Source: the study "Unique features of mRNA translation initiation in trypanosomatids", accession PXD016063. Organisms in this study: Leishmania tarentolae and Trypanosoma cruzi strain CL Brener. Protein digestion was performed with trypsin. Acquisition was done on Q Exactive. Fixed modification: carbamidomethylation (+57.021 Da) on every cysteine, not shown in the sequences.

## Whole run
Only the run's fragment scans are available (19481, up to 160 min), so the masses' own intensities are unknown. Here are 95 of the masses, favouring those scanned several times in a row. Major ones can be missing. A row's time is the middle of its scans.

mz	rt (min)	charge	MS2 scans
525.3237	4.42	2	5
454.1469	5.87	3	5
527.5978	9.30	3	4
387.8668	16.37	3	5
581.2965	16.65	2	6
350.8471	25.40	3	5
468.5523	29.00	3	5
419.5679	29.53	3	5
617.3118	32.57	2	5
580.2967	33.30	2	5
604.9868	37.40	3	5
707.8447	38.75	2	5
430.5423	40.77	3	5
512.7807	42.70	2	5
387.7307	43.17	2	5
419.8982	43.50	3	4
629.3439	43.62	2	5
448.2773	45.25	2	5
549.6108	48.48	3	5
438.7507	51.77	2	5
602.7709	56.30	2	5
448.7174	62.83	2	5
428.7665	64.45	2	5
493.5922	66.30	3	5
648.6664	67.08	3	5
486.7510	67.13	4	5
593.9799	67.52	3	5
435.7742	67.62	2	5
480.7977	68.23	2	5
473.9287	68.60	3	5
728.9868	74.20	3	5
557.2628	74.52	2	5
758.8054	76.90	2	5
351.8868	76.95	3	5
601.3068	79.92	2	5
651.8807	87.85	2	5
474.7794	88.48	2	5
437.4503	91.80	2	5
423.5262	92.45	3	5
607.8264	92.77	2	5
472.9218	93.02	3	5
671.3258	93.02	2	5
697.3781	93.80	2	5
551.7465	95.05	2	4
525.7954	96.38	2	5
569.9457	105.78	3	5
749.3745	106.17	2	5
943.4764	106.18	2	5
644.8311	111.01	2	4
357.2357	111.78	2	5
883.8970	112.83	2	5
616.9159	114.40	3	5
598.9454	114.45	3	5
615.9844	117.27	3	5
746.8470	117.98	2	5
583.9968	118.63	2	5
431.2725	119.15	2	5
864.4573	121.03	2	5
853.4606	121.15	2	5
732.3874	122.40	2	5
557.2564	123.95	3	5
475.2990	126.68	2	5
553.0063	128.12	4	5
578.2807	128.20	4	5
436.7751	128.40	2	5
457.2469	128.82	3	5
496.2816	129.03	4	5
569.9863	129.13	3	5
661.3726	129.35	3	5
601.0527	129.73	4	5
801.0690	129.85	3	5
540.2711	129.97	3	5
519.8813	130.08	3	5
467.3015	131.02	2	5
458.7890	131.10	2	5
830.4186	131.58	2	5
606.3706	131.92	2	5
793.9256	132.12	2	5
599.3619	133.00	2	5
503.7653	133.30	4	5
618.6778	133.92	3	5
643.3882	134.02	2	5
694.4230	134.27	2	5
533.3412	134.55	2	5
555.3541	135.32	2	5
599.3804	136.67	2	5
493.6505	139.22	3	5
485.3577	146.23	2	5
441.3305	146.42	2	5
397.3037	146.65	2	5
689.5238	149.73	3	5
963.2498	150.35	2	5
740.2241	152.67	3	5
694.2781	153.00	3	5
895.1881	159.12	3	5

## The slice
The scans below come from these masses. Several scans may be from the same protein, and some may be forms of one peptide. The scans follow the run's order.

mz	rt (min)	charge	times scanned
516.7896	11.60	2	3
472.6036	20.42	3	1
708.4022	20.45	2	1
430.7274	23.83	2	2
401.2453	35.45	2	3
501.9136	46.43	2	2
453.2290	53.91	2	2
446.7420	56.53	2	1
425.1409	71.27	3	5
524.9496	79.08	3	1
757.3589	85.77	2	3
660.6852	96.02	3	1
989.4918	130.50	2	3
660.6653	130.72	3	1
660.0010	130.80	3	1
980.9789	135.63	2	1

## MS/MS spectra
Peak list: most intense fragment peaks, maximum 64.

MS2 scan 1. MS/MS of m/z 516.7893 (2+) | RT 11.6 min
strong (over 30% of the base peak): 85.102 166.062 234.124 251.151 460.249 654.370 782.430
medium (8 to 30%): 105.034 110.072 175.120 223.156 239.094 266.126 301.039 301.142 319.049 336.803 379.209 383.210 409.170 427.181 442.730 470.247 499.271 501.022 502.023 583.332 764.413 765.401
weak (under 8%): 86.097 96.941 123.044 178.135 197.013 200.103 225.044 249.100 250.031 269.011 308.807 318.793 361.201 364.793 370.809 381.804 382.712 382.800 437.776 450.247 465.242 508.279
Ions assigned:
immonium L/I: 86.097
immonium H: 110.072
y1+: 175.120
QA internal: 200.103
a2+: 223.156
b2+: 251.151
HQ internal: 266.126
b3-H2O+: 361.201
b3+: 379.209
y7-H2O++: 382.712
b4+: 450.247
y8++: 460.249
y4+: 470.247
prec-NH3++: 508.279
y5+: 583.332
y6+: 654.370
y7-H2O+: 764.413
y7-NH3+: 765.401
y7+: 782.430
Best match: LHQAISHAR, high
Protein: JAB1/MPN/MOV34 metalloenzyme domain-containing protein (Tc00.1047053510089.200, Q4DQZ2, Trypanosoma cruzi)

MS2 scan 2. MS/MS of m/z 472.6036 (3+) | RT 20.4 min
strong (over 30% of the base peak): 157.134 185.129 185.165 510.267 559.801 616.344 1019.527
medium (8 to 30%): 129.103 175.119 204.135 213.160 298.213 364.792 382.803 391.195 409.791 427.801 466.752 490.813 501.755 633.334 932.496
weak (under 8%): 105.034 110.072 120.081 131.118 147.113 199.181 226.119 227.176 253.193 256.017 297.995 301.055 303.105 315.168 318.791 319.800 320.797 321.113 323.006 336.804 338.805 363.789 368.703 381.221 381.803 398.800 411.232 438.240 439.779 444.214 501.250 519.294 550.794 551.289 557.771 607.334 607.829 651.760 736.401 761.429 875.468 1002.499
Ions assigned:
a2+: 157.134
y1+: 175.119
b2+: 185.129
LV-CO internal: 185.165
IL-CO internal: 199.181
LV internal: 213.160
IL internal: 227.176
b3+: 298.213
y6++: 381.221
y3+: 391.195
y11+++: 411.232
y7++: 438.240
y8++: 466.752
y9-NH3++: 501.755
y9++: 510.267
y4+: 519.294
y10-H2O++: 550.794
y10-NH3++: 551.289
y10++: 559.801
y11-H2O++: 607.334
y11-NH3++: 607.829
y11++: 616.344
y5+: 633.334
y6+: 761.429
y7+: 875.468
y8+: 932.496
y9-NH3+: 1002.499
y9+: 1019.527
Best match: AILVSGNKNKSER, high
Protein: JAB1/MPN/MOV34 metalloenzyme domain-containing protein (Tc00.1047053510089.200, Q4DQZ2, Trypanosoma cruzi)

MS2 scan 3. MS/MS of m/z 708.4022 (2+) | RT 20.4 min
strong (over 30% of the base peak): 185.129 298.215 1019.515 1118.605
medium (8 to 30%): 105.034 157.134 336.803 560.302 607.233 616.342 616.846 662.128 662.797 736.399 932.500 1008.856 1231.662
The same neutral mass as scan 2, at another charge and at about the same time. Shared peaks include that scan's b2+, b3+, y8+, y9+ and y11++.
Ions assigned:
a2+: 157.134
b2+: 185.129
b3+: 298.215
y11++: 616.342
y11++ isotope: 616.846
y8+: 932.500
y9+: 1019.515
y10+: 1118.605
y11+: 1231.662
Best match: AILVSGNKNKSER, fairly high
Protein: JAB1/MPN/MOV34 metalloenzyme domain-containing protein (Tc00.1047053510089.200, Q4DQZ2, Trypanosoma cruzi)

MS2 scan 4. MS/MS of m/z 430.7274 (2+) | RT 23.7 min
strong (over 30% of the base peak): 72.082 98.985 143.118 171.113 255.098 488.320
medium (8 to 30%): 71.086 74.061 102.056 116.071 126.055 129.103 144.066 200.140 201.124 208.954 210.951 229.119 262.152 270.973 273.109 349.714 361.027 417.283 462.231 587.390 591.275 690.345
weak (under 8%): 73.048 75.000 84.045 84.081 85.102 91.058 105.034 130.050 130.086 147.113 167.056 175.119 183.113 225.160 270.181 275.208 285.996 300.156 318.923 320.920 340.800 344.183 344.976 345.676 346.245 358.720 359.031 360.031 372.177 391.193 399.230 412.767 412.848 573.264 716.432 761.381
Ions assigned:
immonium V: 72.082
immonium E-H2O: 84.045
immonium E: 102.056
a2+: 143.118
b2+: 171.113
y1+: 175.119
y2+: 262.152
b3+: 270.181
AVE internal: 300.156
y6++: 345.676
y3+: 391.193
y4+: 462.231
y5-H2O+: 573.264
y5+: 591.275
y6+: 690.345
y7+: 761.381
Best match: VAVEAESR, high
Protein: JAB1/MPN/MOV34 metalloenzyme domain-containing protein (Tc00.1047053510089.200, Q4DQZ2, Trypanosoma cruzi)

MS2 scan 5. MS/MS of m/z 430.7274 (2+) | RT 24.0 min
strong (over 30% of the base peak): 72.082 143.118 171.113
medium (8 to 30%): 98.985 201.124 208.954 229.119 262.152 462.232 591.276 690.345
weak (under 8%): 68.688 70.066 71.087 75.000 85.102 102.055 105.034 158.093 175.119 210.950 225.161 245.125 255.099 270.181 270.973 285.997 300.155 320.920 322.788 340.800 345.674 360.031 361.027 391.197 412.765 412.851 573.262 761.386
Same precursor as scan 4 and at about the same time. Shared peaks include that scan's y1+, y2+, y3+, y4+, y5+, y6+, y6++ and y7+.
Ions assigned:
immonium V: 72.082
immonium E: 102.055
a2+: 143.118
y1-NH3+: 158.093
b2+: 171.113
y1+: 175.119
VE-CO internal: 201.124
VE internal: 229.119
y2-NH3+: 245.125
y2+: 262.152
b3+: 270.181
AVE internal: 300.155
y6++: 345.674
y3+: 391.197
y4+: 462.232
y5-H2O+: 573.262
y5+: 591.276
y6+: 690.345
y7+: 761.386
Best match: VAVEAESR, high
Protein: JAB1/MPN/MOV34 metalloenzyme domain-containing protein (Tc00.1047053510089.200, Q4DQZ2, Trypanosoma cruzi)

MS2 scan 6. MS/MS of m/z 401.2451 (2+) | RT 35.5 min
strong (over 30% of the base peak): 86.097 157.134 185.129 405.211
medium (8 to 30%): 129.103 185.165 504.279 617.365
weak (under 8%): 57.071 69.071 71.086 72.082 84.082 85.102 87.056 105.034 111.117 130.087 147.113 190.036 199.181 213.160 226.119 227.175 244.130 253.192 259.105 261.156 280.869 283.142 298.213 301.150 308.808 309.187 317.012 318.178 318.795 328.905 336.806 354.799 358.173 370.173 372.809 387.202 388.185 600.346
Compared with scan 2, the neutral mass is about 614.31 Da lighter. Recurring here: that scan's b2+ and b3+. Moved by the same mass, divided by the ion's charge: that scan's y6+ to 147.113 (y1+ here), y7+ to 261.156 (y2+ here), y8+ to 318.178 (y3+ here), y9+ to 405.211 (y4+ here), y11++ to 309.187 (y6++ here).
Ions assigned:
immonium V: 72.082
immonium K-NH3: 84.082
immonium L/I: 86.097
immonium N: 87.056
y1-H2O+: 129.103
y1-NH3+: 130.087
y1+: 147.113
a2+: 157.134
b2+: 185.129
LV-CO internal: 185.165
IL-CO internal: 199.181
LV internal: 213.160
IL internal: 227.175
y2-NH3+: 244.130
SGN internal: 259.105
y2+: 261.156
b3+: 298.213
y3-NH3+: 301.150
y6++: 309.187
y3+: 318.178
VSGN internal: 358.173
y4-H2O+: 387.202
y4-NH3+: 388.185
y4+: 405.211
y5+: 504.279
y6+: 617.365
Best match: AILVSGNK, high
Protein: JAB1/MPN/MOV34 metalloenzyme domain-containing protein (Tc00.1047053510089.200, Q4DQZ2, Trypanosoma cruzi)

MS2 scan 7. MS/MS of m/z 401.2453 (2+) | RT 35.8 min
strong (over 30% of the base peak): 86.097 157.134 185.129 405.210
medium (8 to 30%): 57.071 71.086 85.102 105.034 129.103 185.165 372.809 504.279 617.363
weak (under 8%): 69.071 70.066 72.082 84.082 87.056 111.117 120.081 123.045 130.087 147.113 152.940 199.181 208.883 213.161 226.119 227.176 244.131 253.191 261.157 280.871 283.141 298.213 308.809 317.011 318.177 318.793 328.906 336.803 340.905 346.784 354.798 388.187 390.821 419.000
The same precursor as scan 6 and at about the same time. The peaks in common include scan 6's b2+, b3+, y1+, y2+, y3+, y4+, y5+ and y6+.
Ions assigned:
immonium V: 72.082
immonium K-NH3: 84.082
immonium L/I: 86.097
immonium N: 87.056
y1-H2O+: 129.103
y1-NH3+: 130.087
y1+: 147.113
a2+: 157.134
b2+: 185.129
LV-CO internal: 185.165
IL-CO internal: 199.181
LV internal: 213.161
IL internal: 227.176
y2-NH3+: 244.131
y2+: 261.157
b3+: 298.213
y3+: 318.177
y4-NH3+: 388.187
y4+: 405.210
y5+: 504.279
y6+: 617.363
Best match: AILVSGNK, high
Protein: JAB1/MPN/MOV34 metalloenzyme domain-containing protein (Tc00.1047053510089.200, Q4DQZ2, Trypanosoma cruzi)

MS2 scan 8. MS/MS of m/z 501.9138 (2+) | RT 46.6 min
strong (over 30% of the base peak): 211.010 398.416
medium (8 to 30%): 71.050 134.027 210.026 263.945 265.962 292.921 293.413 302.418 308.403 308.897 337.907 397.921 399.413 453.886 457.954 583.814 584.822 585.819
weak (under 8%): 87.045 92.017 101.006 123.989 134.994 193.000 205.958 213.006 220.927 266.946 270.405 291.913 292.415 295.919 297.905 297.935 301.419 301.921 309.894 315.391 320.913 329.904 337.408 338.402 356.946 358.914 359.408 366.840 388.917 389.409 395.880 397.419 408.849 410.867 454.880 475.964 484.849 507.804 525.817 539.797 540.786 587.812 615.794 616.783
Ions assigned: none
Best match: no confident match

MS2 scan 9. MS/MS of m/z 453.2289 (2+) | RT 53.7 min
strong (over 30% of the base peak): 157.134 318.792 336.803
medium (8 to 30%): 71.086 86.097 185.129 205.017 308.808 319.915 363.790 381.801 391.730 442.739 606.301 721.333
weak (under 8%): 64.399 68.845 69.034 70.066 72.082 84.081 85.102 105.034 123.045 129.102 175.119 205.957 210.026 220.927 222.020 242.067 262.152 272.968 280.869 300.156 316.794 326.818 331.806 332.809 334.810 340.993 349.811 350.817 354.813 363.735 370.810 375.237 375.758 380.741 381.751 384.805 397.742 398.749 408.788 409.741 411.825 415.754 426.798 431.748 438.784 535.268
Ions assigned:
immonium L/I: 86.097
a2+: 157.134
y1+: 175.119
b2+: 185.129
y2+: 262.152
b3+: 300.156
y3+: 375.237
y4+: 535.268
y5+: 606.301
y6+: 721.333
Best match: ALDACLSR, high
Protein: Uncharacterized protein (Tc00.1047053509693.30, Q4DRC8, Trypanosoma cruzi)

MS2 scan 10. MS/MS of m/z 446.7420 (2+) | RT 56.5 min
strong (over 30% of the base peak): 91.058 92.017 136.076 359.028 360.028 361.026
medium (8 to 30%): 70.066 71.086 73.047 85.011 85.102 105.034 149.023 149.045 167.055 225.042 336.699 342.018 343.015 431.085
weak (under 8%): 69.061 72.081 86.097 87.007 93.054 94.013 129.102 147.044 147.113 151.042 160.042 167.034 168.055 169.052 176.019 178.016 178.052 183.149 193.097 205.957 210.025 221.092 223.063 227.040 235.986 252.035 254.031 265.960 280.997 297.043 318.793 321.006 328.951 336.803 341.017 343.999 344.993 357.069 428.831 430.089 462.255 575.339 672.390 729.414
Ions assigned:
immonium P: 70.066
immonium V: 72.081
immonium L/I: 86.097
y1-H2O+: 129.102
immonium Y: 136.076
y1+: 147.113
a2+: 193.097
b2+: 221.092
y6++: 336.699
y4+: 462.255
y5+: 575.339
y6+: 672.390
y7+: 729.414
Best match: YGPIESVK, high
Protein: RNA-binding protein, putative (Tc00.1047053507093.220, Q4E1N5, Trypanosoma cruzi)

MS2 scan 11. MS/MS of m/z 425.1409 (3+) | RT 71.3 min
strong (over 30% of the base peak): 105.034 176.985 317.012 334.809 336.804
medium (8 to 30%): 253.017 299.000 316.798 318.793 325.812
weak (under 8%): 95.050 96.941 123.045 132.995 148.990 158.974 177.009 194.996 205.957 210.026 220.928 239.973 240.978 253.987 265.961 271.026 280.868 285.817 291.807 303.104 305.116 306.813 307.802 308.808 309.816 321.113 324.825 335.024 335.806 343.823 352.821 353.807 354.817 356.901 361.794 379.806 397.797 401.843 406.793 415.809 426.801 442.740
Ions assigned: none
Best match: no reliable match

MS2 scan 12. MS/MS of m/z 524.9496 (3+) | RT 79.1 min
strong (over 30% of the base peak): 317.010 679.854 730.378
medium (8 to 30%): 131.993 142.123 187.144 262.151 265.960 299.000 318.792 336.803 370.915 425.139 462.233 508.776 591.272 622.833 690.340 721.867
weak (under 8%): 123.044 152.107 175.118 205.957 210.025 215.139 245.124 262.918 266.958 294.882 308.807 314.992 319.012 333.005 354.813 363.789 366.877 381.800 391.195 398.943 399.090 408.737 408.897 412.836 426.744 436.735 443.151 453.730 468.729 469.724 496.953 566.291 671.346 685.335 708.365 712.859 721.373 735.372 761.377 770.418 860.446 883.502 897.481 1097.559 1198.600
Against scan 4, the neutral mass is about 712.39 Da heavier. Recurring here: scan 4's y1+, y2+, y3+, y4+, y5+, y6+ and y7+. Moved by the same mass: scan 4's b2+ to 883.502 (b8+ here).
Ions assigned:
y1+: 175.118
a2+: 187.144
b2+: 215.139
y2-NH3+: 245.124
y2+: 262.151
y3+: 391.195
y4+: 462.233
y9++: 508.776
y10++: 566.291
y5+: 591.272
y11++: 622.833
y12-NH3++: 671.346
y12++: 679.854
y6+: 690.340
y13-H2O++: 721.373
y13-NH3++: 721.867
y13++: 730.378
y7+: 761.377
y8+: 860.446
b8+: 883.502
Best match: ITNLDRVAVEAESR, high
Protein: JAB1/MPN/MOV34 metalloenzyme domain-containing protein (Tc00.1047053510089.200, Q4DQZ2, Trypanosoma cruzi)

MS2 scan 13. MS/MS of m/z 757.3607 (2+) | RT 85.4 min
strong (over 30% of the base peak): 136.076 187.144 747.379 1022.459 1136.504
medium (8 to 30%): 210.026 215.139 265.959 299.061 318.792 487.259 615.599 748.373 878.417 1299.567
Ions assigned:
immonium Y: 136.076
a2+: 187.144
b2+: 215.139
y4+: 487.259
y6+: 747.379
y7+: 878.417
y9+: 1022.459
y10+: 1136.504
y11+: 1299.567
Best match: TLYNGSMPYPTNR, high
Protein: JAB1/MPN/MOV34 metalloenzyme domain-containing protein (Tc00.1047053510089.200, Q4DQZ2, Trypanosoma cruzi)

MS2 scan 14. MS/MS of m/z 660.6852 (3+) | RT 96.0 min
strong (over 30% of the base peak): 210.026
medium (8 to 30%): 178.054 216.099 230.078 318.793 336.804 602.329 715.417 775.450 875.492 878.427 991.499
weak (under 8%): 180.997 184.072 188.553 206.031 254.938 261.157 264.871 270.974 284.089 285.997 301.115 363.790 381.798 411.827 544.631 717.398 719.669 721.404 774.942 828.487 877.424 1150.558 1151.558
Ions assigned:
b2+: 230.078
y2+: 261.157
b3-NH3+: 284.089
b3+: 301.115
y5+: 602.329
y6+: 715.417
y14++: 774.942
y14++ isotope: 775.450
y7+: 828.487
b11+: 1150.558
b11+ isotope: 1151.558
Best match: NDAEPRPVEAALLNVQNK with an M+2 precursor, fairly high
Protein: JAB1/MPN/MOV34 metalloenzyme domain-containing protein (Tc00.1047053510089.200, Q4DQZ2, Trypanosoma cruzi)

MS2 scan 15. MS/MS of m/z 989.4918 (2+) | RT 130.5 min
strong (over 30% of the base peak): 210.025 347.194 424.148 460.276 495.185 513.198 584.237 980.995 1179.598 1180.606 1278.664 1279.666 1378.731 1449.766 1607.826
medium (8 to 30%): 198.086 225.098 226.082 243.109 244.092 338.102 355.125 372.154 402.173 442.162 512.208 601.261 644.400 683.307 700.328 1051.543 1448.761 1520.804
Ions assigned:
b2-H2O+: 225.098
b2-NH3+: 226.082
b2+: 243.109
NE internal: 244.092
y3+: 347.194
b3-NH3+: 355.125
b3+: 372.154
b4-NH3+: 442.162
y4+: 460.276
b5-H2O+: 512.208
b5-NH3+: 513.198
b6-NH3+: 584.237
b6+: 601.261
y6+: 644.400
b7-NH3+: 683.307
b7+: 700.328
prec-NH3++: 980.995
y10+: 1179.598
y10+ isotope: 1180.606
y11+: 1278.664
y11+ isotope: 1279.666
y13+: 1448.761
Best match: QNESAAVVENYEAILAEK, high
Protein: JAB1/MPN/MOV34 metalloenzyme domain-containing protein (Tc00.1047053510089.200, Q4DQZ2, Trypanosoma cruzi)

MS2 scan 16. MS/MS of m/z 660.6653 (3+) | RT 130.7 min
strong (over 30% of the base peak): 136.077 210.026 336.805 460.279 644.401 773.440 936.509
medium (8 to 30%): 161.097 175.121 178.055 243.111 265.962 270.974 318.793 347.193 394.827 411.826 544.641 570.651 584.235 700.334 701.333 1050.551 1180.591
Ions assigned:
immonium Y: 136.077
b2+: 243.111
y3+: 347.193
y4+: 460.279
b6-NH3+: 584.235
y6+: 644.401
b7+: 700.334
b7+ isotope: 701.333
y7+: 773.440
y8+: 936.509
y9+: 1050.551
Best match: QNESAAVVENYEAILAEK with an M+2 precursor, fairly high
Protein: JAB1/MPN/MOV34 metalloenzyme domain-containing protein (Tc00.1047053510089.200, Q4DQZ2, Trypanosoma cruzi)

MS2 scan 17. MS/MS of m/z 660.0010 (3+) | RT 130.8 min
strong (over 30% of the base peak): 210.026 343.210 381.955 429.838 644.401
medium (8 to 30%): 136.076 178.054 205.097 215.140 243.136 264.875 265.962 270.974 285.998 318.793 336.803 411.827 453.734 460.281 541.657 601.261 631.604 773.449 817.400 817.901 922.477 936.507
Same neutral mass as scan 15, in a different charge state and at about the same time. The peaks in common include that scan's b6+, y4+ and y6+.
Ions assigned:
immonium Y: 136.076
y4+: 460.281
b6+: 601.261
y6+: 644.401
y7+: 773.449
y8+: 936.507
Best match: QNESAAVVENYEAILAEK, fairly high
Protein: JAB1/MPN/MOV34 metalloenzyme domain-containing protein (Tc00.1047053510089.200, Q4DQZ2, Trypanosoma cruzi)

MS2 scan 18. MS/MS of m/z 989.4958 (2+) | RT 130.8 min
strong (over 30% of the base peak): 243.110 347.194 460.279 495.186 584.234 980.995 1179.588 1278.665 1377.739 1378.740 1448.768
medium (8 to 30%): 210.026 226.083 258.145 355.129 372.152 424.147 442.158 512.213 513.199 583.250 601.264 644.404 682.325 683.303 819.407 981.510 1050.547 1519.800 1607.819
The same neutral mass as scan 17, at another charge and at about the same time. The peaks in common include scan 17's b6+, y4+ and y6+.
Ions assigned:
b2-NH3+: 226.083
b2+: 243.110
y2-H2O+: 258.145
y3+: 347.194
b3-NH3+: 355.129
b3+: 372.152
b4-NH3+: 442.158
y4+: 460.279
b5-H2O+: 512.213
b5-NH3+: 513.199
b6-H2O+: 583.250
b6-NH3+: 584.234
b6+: 601.264
y6+: 644.404
b7-H2O+: 682.325
b7-NH3+: 683.303
prec-NH3++: 980.995
y9+: 1050.547
y10+: 1179.588
y11+: 1278.665
y12+: 1377.739
y12+ isotope: 1378.740
y13+: 1448.768
y14+: 1519.800
Best match: QNESAAVVENYEAILAEK, high
Protein: JAB1/MPN/MOV34 metalloenzyme domain-containing protein (Tc00.1047053510089.200, Q4DQZ2, Trypanosoma cruzi)

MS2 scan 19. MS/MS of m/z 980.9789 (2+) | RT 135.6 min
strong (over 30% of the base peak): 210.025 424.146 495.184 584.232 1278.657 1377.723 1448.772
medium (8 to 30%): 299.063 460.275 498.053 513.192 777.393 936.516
Against scan 15, the neutral mass is about 17.03 Da lighter. Recurring here: that scan's y4+, y11+ and y13+. Shifted by that mass: that scan's b6+ to 584.232.
Ions assigned:
b4-H2O+: 424.146
y4+: 460.275
b5-H2O+: 495.184
b5+: 513.192
b6+: 584.232
y8+: 936.516
y11+: 1278.657
y12+: 1377.723
y13+: 1448.772
Best match: (pyro)-QNESAAVVENYEAILAEK, fairly high
Protein: JAB1/MPN/MOV34 metalloenzyme domain-containing protein (Tc00.1047053510089.200, Q4DQZ2, Trypanosoma cruzi)

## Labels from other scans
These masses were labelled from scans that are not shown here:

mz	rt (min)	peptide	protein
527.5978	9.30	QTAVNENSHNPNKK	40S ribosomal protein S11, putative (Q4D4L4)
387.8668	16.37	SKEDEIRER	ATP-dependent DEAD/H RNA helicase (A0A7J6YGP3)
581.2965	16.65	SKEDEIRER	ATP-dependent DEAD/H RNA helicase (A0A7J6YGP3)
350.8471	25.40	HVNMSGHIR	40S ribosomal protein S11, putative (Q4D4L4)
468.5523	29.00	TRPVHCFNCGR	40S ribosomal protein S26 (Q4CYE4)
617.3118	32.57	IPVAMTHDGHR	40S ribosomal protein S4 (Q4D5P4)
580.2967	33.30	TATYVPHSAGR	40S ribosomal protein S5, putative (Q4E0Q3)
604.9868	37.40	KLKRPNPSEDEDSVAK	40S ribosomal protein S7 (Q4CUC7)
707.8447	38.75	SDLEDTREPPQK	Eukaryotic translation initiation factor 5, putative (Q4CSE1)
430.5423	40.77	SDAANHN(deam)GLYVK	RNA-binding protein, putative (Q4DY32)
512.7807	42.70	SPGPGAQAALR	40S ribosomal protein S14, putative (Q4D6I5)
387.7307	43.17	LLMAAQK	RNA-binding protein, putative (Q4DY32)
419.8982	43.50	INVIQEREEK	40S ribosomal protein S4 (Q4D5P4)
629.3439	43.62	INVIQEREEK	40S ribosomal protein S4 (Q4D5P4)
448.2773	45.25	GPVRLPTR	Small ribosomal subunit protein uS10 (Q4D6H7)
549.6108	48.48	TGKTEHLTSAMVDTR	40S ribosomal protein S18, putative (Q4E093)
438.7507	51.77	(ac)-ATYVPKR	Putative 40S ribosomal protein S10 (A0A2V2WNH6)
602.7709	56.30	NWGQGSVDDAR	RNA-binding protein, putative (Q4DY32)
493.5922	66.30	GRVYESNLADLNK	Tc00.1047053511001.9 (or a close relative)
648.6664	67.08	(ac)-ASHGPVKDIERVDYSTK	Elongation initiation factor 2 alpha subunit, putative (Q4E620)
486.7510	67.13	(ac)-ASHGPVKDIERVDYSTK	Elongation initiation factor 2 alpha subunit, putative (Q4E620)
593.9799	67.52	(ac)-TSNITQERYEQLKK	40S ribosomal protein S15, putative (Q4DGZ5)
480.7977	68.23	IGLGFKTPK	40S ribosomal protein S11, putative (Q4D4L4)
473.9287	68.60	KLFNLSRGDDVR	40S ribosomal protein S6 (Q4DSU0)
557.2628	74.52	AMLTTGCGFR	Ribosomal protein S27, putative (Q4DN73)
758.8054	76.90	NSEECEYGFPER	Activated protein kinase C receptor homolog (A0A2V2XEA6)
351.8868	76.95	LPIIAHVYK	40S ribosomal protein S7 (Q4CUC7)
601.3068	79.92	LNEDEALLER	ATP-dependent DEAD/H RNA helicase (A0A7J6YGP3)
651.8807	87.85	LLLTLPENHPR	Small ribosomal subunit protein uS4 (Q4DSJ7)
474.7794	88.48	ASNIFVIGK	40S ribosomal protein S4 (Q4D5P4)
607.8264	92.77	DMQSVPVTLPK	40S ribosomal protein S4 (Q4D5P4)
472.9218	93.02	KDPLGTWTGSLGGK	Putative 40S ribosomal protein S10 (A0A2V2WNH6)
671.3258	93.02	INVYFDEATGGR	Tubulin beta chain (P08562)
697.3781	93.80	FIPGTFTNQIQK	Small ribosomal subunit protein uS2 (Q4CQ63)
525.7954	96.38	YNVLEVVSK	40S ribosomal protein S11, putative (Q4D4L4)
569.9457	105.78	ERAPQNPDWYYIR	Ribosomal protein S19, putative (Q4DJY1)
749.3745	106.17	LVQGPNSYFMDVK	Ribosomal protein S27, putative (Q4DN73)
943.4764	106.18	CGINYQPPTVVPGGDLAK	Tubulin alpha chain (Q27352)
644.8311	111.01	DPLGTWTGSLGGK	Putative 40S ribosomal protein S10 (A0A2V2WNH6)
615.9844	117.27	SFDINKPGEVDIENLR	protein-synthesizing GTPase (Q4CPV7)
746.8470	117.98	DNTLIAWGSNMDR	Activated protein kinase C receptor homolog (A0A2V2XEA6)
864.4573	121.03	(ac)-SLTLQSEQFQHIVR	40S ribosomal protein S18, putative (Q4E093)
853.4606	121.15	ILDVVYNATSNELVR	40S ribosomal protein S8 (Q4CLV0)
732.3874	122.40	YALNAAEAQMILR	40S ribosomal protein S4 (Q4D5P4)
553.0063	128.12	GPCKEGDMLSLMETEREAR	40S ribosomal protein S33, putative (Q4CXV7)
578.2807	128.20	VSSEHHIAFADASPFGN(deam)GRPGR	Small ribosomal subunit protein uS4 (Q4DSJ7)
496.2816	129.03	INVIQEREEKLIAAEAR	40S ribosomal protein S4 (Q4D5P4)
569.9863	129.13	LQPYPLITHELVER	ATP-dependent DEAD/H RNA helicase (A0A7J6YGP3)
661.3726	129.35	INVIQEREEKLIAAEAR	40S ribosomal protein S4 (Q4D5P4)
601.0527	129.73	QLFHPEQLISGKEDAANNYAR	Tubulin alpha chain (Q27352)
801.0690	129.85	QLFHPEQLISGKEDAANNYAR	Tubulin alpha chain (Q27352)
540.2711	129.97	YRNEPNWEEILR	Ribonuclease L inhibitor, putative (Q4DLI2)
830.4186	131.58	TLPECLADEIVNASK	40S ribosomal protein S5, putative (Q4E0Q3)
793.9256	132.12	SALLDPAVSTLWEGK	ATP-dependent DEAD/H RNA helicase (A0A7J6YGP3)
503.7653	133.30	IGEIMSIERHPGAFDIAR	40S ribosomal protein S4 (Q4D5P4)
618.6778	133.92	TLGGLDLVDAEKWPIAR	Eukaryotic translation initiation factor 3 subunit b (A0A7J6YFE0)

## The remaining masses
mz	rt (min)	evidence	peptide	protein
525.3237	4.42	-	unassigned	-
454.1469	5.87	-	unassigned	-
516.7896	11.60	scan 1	LHQAISHAR	JAB1/MPN/MOV34 metalloenzyme domain-containing protein (Q4DQZ2)
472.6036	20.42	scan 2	AILVSGNKNKSER	JAB1/MPN/MOV34 metalloenzyme domain-containing protein (Q4DQZ2)
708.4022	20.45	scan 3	AILVSGNKNKSER	JAB1/MPN/MOV34 metalloenzyme domain-containing protein (Q4DQZ2)
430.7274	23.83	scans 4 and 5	VAVEAESR	JAB1/MPN/MOV34 metalloenzyme domain-containing protein (Q4DQZ2)
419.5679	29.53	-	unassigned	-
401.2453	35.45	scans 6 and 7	AILVSGNK	JAB1/MPN/MOV34 metalloenzyme domain-containing protein (Q4DQZ2)
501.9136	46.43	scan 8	unassigned	-
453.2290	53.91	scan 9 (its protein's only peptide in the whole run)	ALDACLSR	Uncharacterized protein (Q4DRC8) (rests on one peptide)
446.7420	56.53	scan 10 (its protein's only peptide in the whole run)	YGPIESVK	RNA-binding protein, putative (Q4E1N5) (rests on one peptide)
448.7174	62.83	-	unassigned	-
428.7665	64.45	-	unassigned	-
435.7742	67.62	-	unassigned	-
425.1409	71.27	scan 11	unassigned	-
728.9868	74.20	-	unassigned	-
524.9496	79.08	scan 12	ITNLDRVAVEAESR	JAB1/MPN/MOV34 metalloenzyme domain-containing protein (Q4DQZ2)
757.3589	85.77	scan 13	TLYNGSMPYPTNR	JAB1/MPN/MOV34 metalloenzyme domain-containing protein (Q4DQZ2)
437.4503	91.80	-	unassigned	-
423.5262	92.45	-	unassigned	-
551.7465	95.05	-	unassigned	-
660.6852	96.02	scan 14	NDAEPRPVEAALLNVQNK with an M+2 precursor	JAB1/MPN/MOV34 metalloenzyme domain-containing protein (Q4DQZ2)
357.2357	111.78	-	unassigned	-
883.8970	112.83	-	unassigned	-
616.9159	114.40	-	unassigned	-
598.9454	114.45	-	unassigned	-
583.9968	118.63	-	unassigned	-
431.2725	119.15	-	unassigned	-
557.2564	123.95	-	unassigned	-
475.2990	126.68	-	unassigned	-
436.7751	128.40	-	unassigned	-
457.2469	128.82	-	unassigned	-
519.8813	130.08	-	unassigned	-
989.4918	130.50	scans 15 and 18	QNESAAVVENYEAILAEK	JAB1/MPN/MOV34 metalloenzyme domain-containing protein (Q4DQZ2)
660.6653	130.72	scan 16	QNESAAVVENYEAILAEK with an M+2 precursor	JAB1/MPN/MOV34 metalloenzyme domain-containing protein (Q4DQZ2)
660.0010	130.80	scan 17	QNESAAVVENYEAILAEK	JAB1/MPN/MOV34 metalloenzyme domain-containing protein (Q4DQZ2)
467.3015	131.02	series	probably a PEG-type polymer or detergent, in a series 44.026 Da apart in neutral mass	-
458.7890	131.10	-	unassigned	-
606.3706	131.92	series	probably a PEG-type polymer or detergent, in a series 44.026 Da apart in neutral mass	-
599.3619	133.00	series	probably a PEG-type polymer or detergent, in a series 44.026 Da apart in neutral mass	-
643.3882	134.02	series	probably a PEG-type polymer or detergent, in a series 44.026 Da apart in neutral mass	-
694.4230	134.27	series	probably a PEG-type polymer or detergent, in a series 44.026 Da apart in neutral mass	-
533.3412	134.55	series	probably a PEG-type polymer or detergent, in a series 44.026 Da apart in neutral mass	-
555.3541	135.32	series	probably a PEG-type polymer or detergent, in a series 44.026 Da apart in neutral mass	-
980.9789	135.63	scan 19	(pyro)-QNESAAVVENYEAILAEK	JAB1/MPN/MOV34 metalloenzyme domain-containing protein (Q4DQZ2)
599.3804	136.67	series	probably a PEG-type polymer or detergent, in a series 44.026 Da apart in neutral mass	-
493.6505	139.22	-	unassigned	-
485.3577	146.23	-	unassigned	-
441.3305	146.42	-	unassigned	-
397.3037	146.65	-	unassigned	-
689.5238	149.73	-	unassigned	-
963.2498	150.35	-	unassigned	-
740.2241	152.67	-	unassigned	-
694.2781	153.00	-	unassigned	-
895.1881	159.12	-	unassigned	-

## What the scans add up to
- Scans 1, 2, 3, 4, 5, 6, 7, 12, 13, 14, 15, 16, 17, 18 and 19: 8 peptides of JAB1/MPN/MOV34 metalloenzyme domain-containing protein (Tc00.1047053510089.200, Q4DQZ2, Trypanosoma cruzi). These scans cover residues 180-206 and 218-275 of its 345 residues.